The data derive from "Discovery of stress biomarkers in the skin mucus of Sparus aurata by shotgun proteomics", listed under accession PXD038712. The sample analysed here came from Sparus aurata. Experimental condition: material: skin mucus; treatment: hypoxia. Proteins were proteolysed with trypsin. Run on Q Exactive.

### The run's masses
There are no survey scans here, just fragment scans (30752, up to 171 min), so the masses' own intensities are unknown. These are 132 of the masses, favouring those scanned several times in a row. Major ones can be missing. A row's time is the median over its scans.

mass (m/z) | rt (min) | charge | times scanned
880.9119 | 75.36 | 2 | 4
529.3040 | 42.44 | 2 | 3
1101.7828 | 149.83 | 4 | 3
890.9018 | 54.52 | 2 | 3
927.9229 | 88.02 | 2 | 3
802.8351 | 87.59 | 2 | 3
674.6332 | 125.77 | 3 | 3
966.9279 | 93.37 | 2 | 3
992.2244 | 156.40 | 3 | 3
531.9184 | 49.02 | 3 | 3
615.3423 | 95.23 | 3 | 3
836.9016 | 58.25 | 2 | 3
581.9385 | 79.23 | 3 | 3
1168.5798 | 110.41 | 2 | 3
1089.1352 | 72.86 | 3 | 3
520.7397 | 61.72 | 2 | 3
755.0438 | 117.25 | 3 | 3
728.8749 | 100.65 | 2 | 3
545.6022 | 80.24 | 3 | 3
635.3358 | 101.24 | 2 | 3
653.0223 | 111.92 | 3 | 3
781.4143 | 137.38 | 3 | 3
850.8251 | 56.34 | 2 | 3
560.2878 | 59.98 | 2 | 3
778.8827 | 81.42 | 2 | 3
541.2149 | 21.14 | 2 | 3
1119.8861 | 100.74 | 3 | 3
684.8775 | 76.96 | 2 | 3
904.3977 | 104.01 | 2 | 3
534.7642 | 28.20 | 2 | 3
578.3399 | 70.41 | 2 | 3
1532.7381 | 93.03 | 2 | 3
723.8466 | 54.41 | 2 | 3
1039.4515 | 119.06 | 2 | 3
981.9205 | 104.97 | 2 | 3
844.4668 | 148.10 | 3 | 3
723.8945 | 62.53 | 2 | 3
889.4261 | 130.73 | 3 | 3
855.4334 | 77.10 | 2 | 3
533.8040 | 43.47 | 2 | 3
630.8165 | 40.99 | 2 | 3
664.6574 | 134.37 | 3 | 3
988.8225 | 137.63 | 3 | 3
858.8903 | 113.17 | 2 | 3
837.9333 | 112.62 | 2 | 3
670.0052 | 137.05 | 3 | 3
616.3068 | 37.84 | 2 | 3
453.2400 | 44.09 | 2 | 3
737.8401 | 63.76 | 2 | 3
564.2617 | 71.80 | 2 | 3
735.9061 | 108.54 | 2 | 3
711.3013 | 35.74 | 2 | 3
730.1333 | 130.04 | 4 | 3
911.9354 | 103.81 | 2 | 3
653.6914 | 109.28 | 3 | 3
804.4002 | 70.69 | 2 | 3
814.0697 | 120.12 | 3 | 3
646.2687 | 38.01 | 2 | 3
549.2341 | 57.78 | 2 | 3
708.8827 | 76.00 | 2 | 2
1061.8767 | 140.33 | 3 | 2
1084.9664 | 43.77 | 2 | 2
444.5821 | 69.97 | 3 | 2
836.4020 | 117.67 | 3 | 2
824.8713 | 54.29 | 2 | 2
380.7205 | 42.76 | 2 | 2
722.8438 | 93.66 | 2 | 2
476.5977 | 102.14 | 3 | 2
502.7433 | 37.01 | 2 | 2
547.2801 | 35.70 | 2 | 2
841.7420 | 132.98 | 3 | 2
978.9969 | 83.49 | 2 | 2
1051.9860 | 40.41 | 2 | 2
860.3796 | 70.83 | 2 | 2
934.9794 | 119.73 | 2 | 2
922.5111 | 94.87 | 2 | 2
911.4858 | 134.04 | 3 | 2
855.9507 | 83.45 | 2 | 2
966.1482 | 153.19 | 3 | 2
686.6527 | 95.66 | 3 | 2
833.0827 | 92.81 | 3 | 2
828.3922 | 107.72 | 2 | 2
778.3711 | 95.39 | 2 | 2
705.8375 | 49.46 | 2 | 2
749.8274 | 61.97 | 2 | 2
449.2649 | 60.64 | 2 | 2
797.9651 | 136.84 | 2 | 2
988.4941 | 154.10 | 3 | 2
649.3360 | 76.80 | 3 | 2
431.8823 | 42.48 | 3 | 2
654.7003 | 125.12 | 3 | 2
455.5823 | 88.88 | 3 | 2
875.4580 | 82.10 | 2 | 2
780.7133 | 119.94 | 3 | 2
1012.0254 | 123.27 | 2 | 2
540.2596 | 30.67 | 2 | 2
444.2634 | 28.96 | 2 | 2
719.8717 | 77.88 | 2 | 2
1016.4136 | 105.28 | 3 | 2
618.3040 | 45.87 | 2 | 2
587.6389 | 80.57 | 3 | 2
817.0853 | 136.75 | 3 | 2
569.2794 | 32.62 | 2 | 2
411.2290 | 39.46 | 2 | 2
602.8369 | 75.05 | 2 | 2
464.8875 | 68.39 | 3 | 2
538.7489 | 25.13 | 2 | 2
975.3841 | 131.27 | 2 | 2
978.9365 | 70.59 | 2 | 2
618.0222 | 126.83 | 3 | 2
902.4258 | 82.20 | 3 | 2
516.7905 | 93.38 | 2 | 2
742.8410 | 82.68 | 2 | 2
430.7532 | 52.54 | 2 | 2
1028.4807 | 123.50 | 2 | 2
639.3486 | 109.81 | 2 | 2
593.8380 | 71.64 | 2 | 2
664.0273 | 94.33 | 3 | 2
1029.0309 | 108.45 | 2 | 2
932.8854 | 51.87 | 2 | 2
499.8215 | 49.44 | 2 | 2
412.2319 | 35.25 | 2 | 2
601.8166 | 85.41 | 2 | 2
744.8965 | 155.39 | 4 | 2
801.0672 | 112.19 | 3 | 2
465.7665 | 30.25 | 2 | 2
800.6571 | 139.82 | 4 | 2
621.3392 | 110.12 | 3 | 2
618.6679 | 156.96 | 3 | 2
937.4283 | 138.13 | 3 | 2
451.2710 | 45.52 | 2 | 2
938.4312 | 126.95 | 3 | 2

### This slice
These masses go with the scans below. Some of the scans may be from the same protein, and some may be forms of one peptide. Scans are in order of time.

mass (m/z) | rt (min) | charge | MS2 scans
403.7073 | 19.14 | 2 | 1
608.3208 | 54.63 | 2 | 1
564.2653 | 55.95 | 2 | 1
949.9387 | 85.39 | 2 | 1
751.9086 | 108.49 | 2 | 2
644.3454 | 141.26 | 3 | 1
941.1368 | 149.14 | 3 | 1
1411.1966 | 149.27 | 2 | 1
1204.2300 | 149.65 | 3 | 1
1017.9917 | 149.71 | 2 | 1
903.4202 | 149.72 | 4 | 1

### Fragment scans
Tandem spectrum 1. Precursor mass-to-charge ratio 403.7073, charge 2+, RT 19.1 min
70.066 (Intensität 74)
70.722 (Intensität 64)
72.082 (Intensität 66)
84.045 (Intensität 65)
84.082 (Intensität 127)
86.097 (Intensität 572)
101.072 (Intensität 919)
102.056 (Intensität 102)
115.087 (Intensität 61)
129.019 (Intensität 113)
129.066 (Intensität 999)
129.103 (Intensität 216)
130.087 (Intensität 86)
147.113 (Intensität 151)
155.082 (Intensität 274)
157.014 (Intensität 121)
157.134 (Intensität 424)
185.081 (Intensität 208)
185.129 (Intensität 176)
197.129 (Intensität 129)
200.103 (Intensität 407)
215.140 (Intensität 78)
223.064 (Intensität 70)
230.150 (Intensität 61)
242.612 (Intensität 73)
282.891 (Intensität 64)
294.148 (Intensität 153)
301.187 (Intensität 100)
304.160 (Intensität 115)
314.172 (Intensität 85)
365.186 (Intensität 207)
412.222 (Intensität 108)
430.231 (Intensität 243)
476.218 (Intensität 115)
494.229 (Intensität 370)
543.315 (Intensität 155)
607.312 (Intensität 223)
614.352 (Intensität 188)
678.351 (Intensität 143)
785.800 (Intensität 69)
Match: GAALEAM(+15.99)K (confidence 0.99)
Ions assigned: 147.113 -> y1 | 294.148 -> y2 | 365.186 -> y3 | 494.229 -> y4 | 607.312 -> y5 | 304.160 -> y5²⁺ | 678.351 -> y6 | 129.066 -> b2 | 200.103 -> b3 | 129.103 -> y1-H2O | 130.087 -> y1-NH3 | 230.150 -> y2-CH4SO | 301.187 -> y3-CH4SO | 430.231 -> y4-CH4SO | 476.218 -> y4-H2O | 543.315 -> y5-CH4SO | 614.352 -> y6-CH4SO | 101.072 -> a2 | 157.134 -> int(AL-CO) | 185.129 -> int(AL) | 314.172 -> int(ALE) | 84.045 -> imm. E-H2O | 84.082 -> imm. K-NH3 | 86.097 -> imm. L/I | 102.056 -> imm. E

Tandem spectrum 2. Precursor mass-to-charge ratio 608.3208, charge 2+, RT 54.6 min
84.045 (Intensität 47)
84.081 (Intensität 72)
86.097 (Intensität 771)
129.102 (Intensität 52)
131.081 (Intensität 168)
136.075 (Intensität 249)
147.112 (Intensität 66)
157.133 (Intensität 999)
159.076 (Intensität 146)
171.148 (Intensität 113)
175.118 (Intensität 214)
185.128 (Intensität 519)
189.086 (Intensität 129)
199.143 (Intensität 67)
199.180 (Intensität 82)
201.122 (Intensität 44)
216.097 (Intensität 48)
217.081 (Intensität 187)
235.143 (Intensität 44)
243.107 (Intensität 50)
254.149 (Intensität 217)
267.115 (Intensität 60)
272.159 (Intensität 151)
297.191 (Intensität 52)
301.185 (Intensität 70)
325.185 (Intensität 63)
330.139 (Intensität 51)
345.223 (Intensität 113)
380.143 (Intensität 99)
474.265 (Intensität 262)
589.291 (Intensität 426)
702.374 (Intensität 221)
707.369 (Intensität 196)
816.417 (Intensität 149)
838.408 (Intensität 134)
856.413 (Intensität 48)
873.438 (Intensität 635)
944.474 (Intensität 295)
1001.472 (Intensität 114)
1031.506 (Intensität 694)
Match: ALSAGNIDEAVR (confidence 0.99)
Ions assigned: 175.118 -> y1 | 345.223 -> y3 | 474.265 -> y4 | 589.291 -> y5 | 702.374 -> y6 | 816.417 -> y7 | 873.438 -> y8 | 944.474 -> y9 | 1031.506 -> y10 | 185.128 -> b2 | 272.159 -> b3 | 856.413 -> y8-NH3 | 254.149 -> b3-H2O | 325.185 -> b4-H2O | 157.133 -> a2 | 131.081 -> int(SA-CO) | 159.076 -> int(SA) | 201.122 -> int(LS) | 216.097 -> int(SAG) | 243.107 -> int(AGN) | 330.139 -> int(SAGN) | 84.045 -> imm. E-H2O | 86.097 -> imm. L/I
Probable second peptide in the scan: SEYMVGSYGPK (2+, m/z 609.28): 147.112 -> y1 | 217.081 -> b2 | 301.185 -> y3 | 380.143 -> b3 | 707.369 -> y7 | 838.408 -> y8 | 1001.472 -> y9

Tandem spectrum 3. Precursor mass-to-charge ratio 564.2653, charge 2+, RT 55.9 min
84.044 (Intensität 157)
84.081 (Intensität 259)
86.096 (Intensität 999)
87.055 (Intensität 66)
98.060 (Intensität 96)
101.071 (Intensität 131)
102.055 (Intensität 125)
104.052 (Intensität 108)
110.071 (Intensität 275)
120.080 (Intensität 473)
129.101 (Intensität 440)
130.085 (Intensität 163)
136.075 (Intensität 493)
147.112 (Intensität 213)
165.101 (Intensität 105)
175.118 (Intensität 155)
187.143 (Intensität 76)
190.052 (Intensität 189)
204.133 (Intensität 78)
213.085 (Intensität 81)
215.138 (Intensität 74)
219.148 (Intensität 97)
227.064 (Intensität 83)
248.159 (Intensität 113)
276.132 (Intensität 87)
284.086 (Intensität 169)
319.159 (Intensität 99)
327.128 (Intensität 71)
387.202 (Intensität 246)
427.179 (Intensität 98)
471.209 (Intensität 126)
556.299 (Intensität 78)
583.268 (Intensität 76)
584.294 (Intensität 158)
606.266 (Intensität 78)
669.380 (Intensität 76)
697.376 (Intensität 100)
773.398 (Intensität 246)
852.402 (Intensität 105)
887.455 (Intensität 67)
Match: (-17.03)-QDGAPDVDVTK (confidence 0.99)
Ions assigned: 147.112 -> y1 | 248.159 -> y2 | 773.398 -> y7 | 387.202 -> y7²⁺ | 227.064 -> b2 | 284.086 -> b3 | 129.101 -> y1-H2O | 130.085 -> y1-NH3 | 84.044 -> a1 | 427.179 -> int(PDVD) | 84.081 -> imm. K-NH3 | 101.071 -> imm. Q

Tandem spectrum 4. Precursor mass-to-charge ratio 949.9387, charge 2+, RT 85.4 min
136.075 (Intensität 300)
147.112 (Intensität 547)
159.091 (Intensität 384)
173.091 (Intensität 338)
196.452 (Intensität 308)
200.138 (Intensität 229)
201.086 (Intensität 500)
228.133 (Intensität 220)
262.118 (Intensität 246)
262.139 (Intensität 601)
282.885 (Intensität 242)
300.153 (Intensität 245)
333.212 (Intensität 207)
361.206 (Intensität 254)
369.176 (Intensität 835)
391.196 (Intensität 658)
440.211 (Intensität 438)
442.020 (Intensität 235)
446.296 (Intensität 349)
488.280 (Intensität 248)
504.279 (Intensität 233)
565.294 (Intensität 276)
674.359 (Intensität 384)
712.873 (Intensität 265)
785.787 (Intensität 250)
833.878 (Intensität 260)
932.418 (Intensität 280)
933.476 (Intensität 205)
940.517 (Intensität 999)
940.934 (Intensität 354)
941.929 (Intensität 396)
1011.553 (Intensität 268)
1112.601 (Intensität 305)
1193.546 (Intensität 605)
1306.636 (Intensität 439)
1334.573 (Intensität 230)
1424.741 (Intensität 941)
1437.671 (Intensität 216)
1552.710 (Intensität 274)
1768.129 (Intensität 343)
Match: EAFNMIDQNRDGFVDK (confidence 0.99)
Ions assigned: 147.112 -> y1 | 262.139 -> y2 | 361.206 -> y3 | 565.294 -> y5 | 1193.546 -> y10 | 1306.636 -> y11 | 1437.671 -> y12 | 201.086 -> b2 | 1334.573 -> b11 | 173.091 -> a2 | 940.934 -> prec-H2O²⁺

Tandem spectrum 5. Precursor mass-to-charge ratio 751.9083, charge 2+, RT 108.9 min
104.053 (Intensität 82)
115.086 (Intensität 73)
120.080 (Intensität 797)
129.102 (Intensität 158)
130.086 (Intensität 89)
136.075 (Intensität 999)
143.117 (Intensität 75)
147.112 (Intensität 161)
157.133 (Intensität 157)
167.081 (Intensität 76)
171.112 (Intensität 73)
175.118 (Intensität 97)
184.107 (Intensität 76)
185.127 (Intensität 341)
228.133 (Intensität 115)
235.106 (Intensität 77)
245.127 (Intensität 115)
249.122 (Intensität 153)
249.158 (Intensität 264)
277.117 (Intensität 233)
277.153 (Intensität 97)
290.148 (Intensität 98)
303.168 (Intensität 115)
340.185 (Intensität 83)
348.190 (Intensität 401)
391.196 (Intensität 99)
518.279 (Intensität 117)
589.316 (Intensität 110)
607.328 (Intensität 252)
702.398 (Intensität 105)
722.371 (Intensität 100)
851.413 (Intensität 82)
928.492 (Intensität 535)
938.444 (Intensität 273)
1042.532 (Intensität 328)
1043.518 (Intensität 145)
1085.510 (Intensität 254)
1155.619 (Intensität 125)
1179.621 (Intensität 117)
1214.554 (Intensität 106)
Match: IAYINPELALEEK (confidence 0.99)
Ions assigned: 147.112 -> y1 | 518.279 -> y4 | 589.316 -> y5 | 702.398 -> y6 | 928.492 -> y8 | 1042.532 -> y9 | 1155.619 -> y10 | 185.127 -> b2 | 348.190 -> b3 | 129.102 -> y1-H2O | 130.086 -> y1-NH3 | 157.133 -> a2 | 228.133 -> int(IN) | 235.106 -> int(AY) | 249.158 -> int(YI-CO) | 277.153 -> int(YI) | 340.185 -> int(PEL) | 391.196 -> int(YIN) | 136.075 -> imm. Y

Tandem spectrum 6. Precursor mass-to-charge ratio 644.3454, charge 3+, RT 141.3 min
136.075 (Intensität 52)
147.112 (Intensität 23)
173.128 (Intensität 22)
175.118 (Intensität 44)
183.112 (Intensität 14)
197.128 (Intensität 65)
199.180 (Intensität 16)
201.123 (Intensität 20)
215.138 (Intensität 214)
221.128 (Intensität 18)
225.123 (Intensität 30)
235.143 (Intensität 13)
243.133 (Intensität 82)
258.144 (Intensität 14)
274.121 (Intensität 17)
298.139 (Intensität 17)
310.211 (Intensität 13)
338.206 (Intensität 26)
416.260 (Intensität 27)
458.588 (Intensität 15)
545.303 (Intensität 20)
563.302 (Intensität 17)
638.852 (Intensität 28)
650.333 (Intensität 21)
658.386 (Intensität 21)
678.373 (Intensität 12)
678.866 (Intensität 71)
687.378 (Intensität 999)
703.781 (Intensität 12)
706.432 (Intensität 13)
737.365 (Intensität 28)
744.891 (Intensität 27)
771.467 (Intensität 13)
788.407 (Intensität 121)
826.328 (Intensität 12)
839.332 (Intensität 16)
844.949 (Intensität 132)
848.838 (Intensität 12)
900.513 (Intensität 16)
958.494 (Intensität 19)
Match: ELLSDPGYRELLEQLR (confidence 0.99)
Ions assigned: 175.118 -> y1 | 416.260 -> y3 | 545.303 -> y4 | 658.386 -> y5 | 771.467 -> y6 | 900.513 -> y7 | 638.852 -> y10²⁺ | 687.378 -> y11²⁺ | 744.891 -> y12²⁺ | 788.407 -> y13²⁺ | 844.949 -> y14²⁺ | 243.133 -> b2 | 678.373 -> y11-H2O²⁺ | 678.866 -> y11-NH3²⁺ | 225.123 -> b2-H2O | 338.206 -> b3-H2O | 215.138 -> a2 | 173.128 -> int(LS-CO) | 183.112 -> int(LS-H2O) | 201.123 -> int(LS) | 136.075 -> imm. Y

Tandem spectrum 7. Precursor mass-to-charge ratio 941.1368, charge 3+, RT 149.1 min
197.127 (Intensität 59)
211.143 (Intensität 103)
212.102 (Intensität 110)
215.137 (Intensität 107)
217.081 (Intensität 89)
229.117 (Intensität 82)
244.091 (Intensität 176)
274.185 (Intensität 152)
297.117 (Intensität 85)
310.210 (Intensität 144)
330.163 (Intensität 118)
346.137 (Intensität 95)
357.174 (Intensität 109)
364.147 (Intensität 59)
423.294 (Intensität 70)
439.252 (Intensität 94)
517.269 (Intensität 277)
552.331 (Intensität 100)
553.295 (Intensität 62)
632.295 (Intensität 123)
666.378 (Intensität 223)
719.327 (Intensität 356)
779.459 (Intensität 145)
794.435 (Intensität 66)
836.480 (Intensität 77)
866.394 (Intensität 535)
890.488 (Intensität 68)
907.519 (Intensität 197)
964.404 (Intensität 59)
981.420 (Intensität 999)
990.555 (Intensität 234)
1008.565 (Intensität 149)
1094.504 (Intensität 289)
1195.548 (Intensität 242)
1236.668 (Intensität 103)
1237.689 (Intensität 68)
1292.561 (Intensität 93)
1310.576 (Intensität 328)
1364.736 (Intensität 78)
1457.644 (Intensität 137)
Match: IPVLENLGATLDQFDTIDFSDNEVR (confidence 0.99)
Ions assigned: 274.185 -> y2 | 517.269 -> y4 | 632.295 -> y5 | 719.327 -> y6 | 866.394 -> y7 | 981.420 -> y8 | 1094.504 -> y9 | 1195.548 -> y10 | 1310.576 -> y11 | 1457.644 -> y12 | 211.143 -> b2 | 310.210 -> b3 | 423.294 -> b4 | 552.331 -> b5 | 666.378 -> b6 | 779.459 -> b7 | 836.480 -> b8 | 907.519 -> b9 | 1008.565 -> b10 | 1236.668 -> b12 | 1364.736 -> b13 | 1292.561 -> y11-H2O | 890.488 -> b9-NH3 | 990.555 -> b10-H2O | 197.127 -> int(PV) | 215.137 -> int(TL) | 217.081 -> int(DT) | 229.117 -> int(LD) | 244.091 -> int(EN) | 330.163 -> int(TLD) | 346.137 -> int(FDT-H2O) | 357.174 -> int(LEN) | 364.147 -> int(FDT) | 439.252 -> int(PVLE) | 553.295 -> int(PVLEN)

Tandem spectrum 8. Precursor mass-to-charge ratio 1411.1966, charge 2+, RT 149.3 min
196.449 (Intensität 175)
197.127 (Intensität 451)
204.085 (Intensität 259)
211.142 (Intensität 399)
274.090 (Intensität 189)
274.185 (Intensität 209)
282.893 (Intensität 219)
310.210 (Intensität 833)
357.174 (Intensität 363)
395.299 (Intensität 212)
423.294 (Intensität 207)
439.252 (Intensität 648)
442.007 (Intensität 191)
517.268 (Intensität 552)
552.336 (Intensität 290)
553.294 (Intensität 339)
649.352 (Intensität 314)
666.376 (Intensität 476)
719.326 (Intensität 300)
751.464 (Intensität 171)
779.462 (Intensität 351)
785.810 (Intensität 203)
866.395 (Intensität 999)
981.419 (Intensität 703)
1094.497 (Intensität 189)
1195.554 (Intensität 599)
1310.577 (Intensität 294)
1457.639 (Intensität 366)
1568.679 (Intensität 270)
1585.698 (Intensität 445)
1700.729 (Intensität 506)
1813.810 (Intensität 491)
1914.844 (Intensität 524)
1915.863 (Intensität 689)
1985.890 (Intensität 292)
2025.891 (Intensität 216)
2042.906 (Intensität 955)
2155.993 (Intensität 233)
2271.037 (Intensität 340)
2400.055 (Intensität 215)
The same neutral mass as scan 7, in a different charge state and at about the same time. The peaks in common include scan 7's y4, y6, y7, y8, y9, y10, y11 and y12.
Match: IPVLENLGATLDQFDTIDFSDNEVR (confidence 0.99)
Ions assigned: 274.185 -> y2 | 517.268 -> y4 | 719.326 -> y6 | 866.395 -> y7 | 981.419 -> y8 | 1094.497 -> y9 | 1195.554 -> y10 | 1310.577 -> y11 | 1457.639 -> y12 | 1585.698 -> y13 | 1700.729 -> y14 | 1813.810 -> y15 | 1914.844 -> y16 | 1985.890 -> y17 | 2042.906 -> y18 | 2155.993 -> y19 | 211.142 -> b2 | 310.210 -> b3 | 423.294 -> b4 | 552.336 -> b5 | 666.376 -> b6 | 779.462 -> b7 | 1568.679 -> y13-NH3 | 2025.891 -> y18-NH3 | 649.352 -> b6-NH3 | 395.299 -> a4 | 751.464 -> a7 | 197.127 -> int(PV) | 357.174 -> int(LEN) | 439.252 -> int(PVLE) | 553.294 -> int(PVLEN) | 1915.863 -> y16+i

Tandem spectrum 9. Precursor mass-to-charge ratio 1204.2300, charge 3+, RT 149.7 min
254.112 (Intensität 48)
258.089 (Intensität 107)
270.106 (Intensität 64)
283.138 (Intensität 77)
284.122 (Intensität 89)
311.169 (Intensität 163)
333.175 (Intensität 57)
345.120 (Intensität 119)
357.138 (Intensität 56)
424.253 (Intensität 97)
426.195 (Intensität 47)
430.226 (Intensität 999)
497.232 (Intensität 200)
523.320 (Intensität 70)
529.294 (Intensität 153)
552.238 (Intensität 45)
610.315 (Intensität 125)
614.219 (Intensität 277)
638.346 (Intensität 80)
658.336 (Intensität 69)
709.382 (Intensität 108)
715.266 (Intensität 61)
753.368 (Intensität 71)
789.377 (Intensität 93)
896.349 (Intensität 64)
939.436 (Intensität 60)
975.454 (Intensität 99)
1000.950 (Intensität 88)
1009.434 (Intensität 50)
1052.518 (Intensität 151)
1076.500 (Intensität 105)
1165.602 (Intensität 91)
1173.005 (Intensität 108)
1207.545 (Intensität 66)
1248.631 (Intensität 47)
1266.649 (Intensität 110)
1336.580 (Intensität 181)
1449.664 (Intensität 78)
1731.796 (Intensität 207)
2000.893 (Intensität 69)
Match: ADPNVIVDDLLTPC(+57.02)SPGDPNAIEMTWMEVPGEK (confidence 0.99)
Ions assigned: 333.175 -> y3 | 430.226 -> y4 | 529.294 -> y5 | 658.336 -> y6 | 789.377 -> y7 | 975.454 -> y8 | 1076.500 -> y9 | 1207.545 -> y10 | 1336.580 -> y11 | 1449.664 -> y12 | 1731.796 -> y15 | 2000.893 -> y18 | 1000.950 -> y18²⁺ | 1173.005 -> y21²⁺ | 284.122 -> b3 | 497.232 -> b5 | 610.315 -> b6 | 709.382 -> b7 | 939.436 -> b9 | 1052.518 -> b10 | 1165.602 -> b11 | 1266.649 -> b12 | 1248.631 -> b12-H2O | 258.089 -> int(PC(+57.02)) | 270.106 -> int(PGD) | 283.138 -> int(PNA) | 311.169 -> int(PNV) | 345.120 -> int(PC(+57.02)S) | 357.138 -> int(SPGD) | 424.253 -> int(PNVI) | 426.195 -> int(DPNV) | 523.320 -> int(PNVIV) | 552.238 -> int(PGDPNA) | 614.219 -> int(PC(+57.02)SPGD) | 638.346 -> int(PNVIVD)

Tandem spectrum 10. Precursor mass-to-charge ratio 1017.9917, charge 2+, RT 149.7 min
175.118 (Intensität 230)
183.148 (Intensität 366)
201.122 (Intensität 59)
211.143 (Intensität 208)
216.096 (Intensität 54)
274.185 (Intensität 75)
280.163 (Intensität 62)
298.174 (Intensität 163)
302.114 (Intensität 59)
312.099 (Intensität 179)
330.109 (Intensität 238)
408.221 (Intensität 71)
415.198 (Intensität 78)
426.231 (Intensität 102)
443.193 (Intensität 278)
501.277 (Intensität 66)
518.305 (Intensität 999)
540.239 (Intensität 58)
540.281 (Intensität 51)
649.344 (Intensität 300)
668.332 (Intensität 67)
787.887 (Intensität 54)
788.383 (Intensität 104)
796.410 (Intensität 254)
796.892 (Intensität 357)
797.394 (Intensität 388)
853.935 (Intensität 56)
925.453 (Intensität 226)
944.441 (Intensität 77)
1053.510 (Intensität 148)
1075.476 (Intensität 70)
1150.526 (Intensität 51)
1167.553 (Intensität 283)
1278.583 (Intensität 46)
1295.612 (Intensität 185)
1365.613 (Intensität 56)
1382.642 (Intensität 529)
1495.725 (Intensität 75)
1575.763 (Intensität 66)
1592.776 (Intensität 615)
Match: C(+39.99)SVLPLSQNQEFMPFVR (confidence 0.70)
Ions assigned: 175.118 -> y1 | 274.185 -> y2 | 518.305 -> y4 | 649.344 -> y5 | 796.410 -> y6 | 925.453 -> y7 | 1053.510 -> y8 | 1167.553 -> y9 | 1295.612 -> y10 | 1382.642 -> y11 | 1495.725 -> y12 | 1592.776 -> y13 | 796.892 -> y13²⁺ | 330.109 -> b3 | 443.193 -> b4 | 540.239 -> b5 | 501.277 -> y4-NH3 | 1150.526 -> y9-NH3 | 1278.583 -> y10-NH3 | 1365.613 -> y11-NH3 | 1575.763 -> y13-NH3 | 787.887 -> y13-H2O²⁺ | 788.383 -> y13-NH3²⁺ | 312.099 -> b3-H2O | 302.114 -> a3 | 415.198 -> a4 | 183.148 -> int(LP-CO) | 201.122 -> int(LS) | 211.143 -> int(LP) | 216.096 -> int(SQ) | 280.163 -> int(PLS-H2O) | 298.174 -> int(PLS) | 426.231 -> int(PLSQ) | 668.332 -> int(PLSQNQ) | 797.394 -> y13²⁺+i

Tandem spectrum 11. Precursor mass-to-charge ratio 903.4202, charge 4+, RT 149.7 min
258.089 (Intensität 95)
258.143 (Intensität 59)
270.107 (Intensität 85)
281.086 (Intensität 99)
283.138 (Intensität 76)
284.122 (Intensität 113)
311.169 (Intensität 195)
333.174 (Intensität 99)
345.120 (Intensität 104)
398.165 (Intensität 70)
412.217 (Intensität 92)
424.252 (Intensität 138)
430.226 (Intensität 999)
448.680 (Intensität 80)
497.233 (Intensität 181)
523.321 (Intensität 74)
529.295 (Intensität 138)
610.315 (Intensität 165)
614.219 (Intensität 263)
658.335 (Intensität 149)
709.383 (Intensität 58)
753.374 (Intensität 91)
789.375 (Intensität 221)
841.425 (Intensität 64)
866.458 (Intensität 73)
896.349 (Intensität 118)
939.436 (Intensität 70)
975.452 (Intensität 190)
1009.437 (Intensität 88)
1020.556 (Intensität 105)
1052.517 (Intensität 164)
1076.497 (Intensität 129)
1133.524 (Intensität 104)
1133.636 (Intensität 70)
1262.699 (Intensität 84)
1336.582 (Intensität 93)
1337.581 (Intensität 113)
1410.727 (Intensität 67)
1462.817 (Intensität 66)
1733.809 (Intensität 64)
Same neutral mass as scan 9, at another charge and at about the same time. Recurring here: that scan's y3, y4, y5, y6, y7, y8, y9 and y11.
Match: ADPNVIVDDLLTPC(+57.02)SPGDPNAIEMTWMEVPGEK (confidence 0.90)
Ions assigned: 333.174 -> y3 | 430.226 -> y4 | 529.295 -> y5 | 658.335 -> y6 | 789.375 -> y7 | 975.452 -> y8 | 1076.497 -> y9 | 1336.582 -> y11 | 284.122 -> b3 | 398.165 -> b4 | 497.233 -> b5 | 610.315 -> b6 | 709.383 -> b7 | 939.436 -> b9 | 1052.517 -> b10 | 258.143 -> y2-H2O | 412.217 -> y4-H2O | 258.089 -> int(PC(+57.02)) | 270.107 -> int(PGD) | 283.138 -> int(PNA) | 311.169 -> int(PNV) | 345.120 -> int(PC(+57.02)S) | 424.252 -> int(PNVI) | 523.321 -> int(PNVIV) | 614.219 -> int(PC(+57.02)SPGD) | 1337.581 -> y11+i

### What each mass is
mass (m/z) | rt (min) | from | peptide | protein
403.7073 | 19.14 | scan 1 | GAALEAM(+15.99)K | STIP1
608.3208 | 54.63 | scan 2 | ALSAGNIDEAVR | STIP1
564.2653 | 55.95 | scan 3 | (-17.03)-QDGAPDVDVTK | GARS1
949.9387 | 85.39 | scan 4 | EAFNMIDQNRDGFVDK | myl12.1
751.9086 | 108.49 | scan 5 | IAYINPELALEEK | STIP1
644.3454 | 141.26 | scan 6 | ELLSDPGYRELLEQLR | STIP1
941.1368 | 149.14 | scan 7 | IPVLENLGATLDQFDTIDFSDNEVR | SNRPA1
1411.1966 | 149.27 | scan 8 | IPVLENLGATLDQFDTIDFSDNEVR | SNRPA1
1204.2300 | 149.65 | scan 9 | ADPNVIVDDLLTPC(+57.02)SPGDPNAIEMTWMEVPGEK | VPS4B
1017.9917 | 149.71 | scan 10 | C(+39.99)SVLPLSQNQEFMPFVR (uncertain) | GARS1, if the peptide is right
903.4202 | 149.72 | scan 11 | ADPNVIVDDLLTPC(+57.02)SPGDPNAIEMTWMEVPGEK | VPS4B

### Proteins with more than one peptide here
- Scans 1, 2, 5 and 6: 4 peptides of Stress-induced-phosphoprotein 1 (STIP1, A0A671U2K8). These scans cover residues 42-53, 173-188, 379-391 and 462-469 of its 570 residues.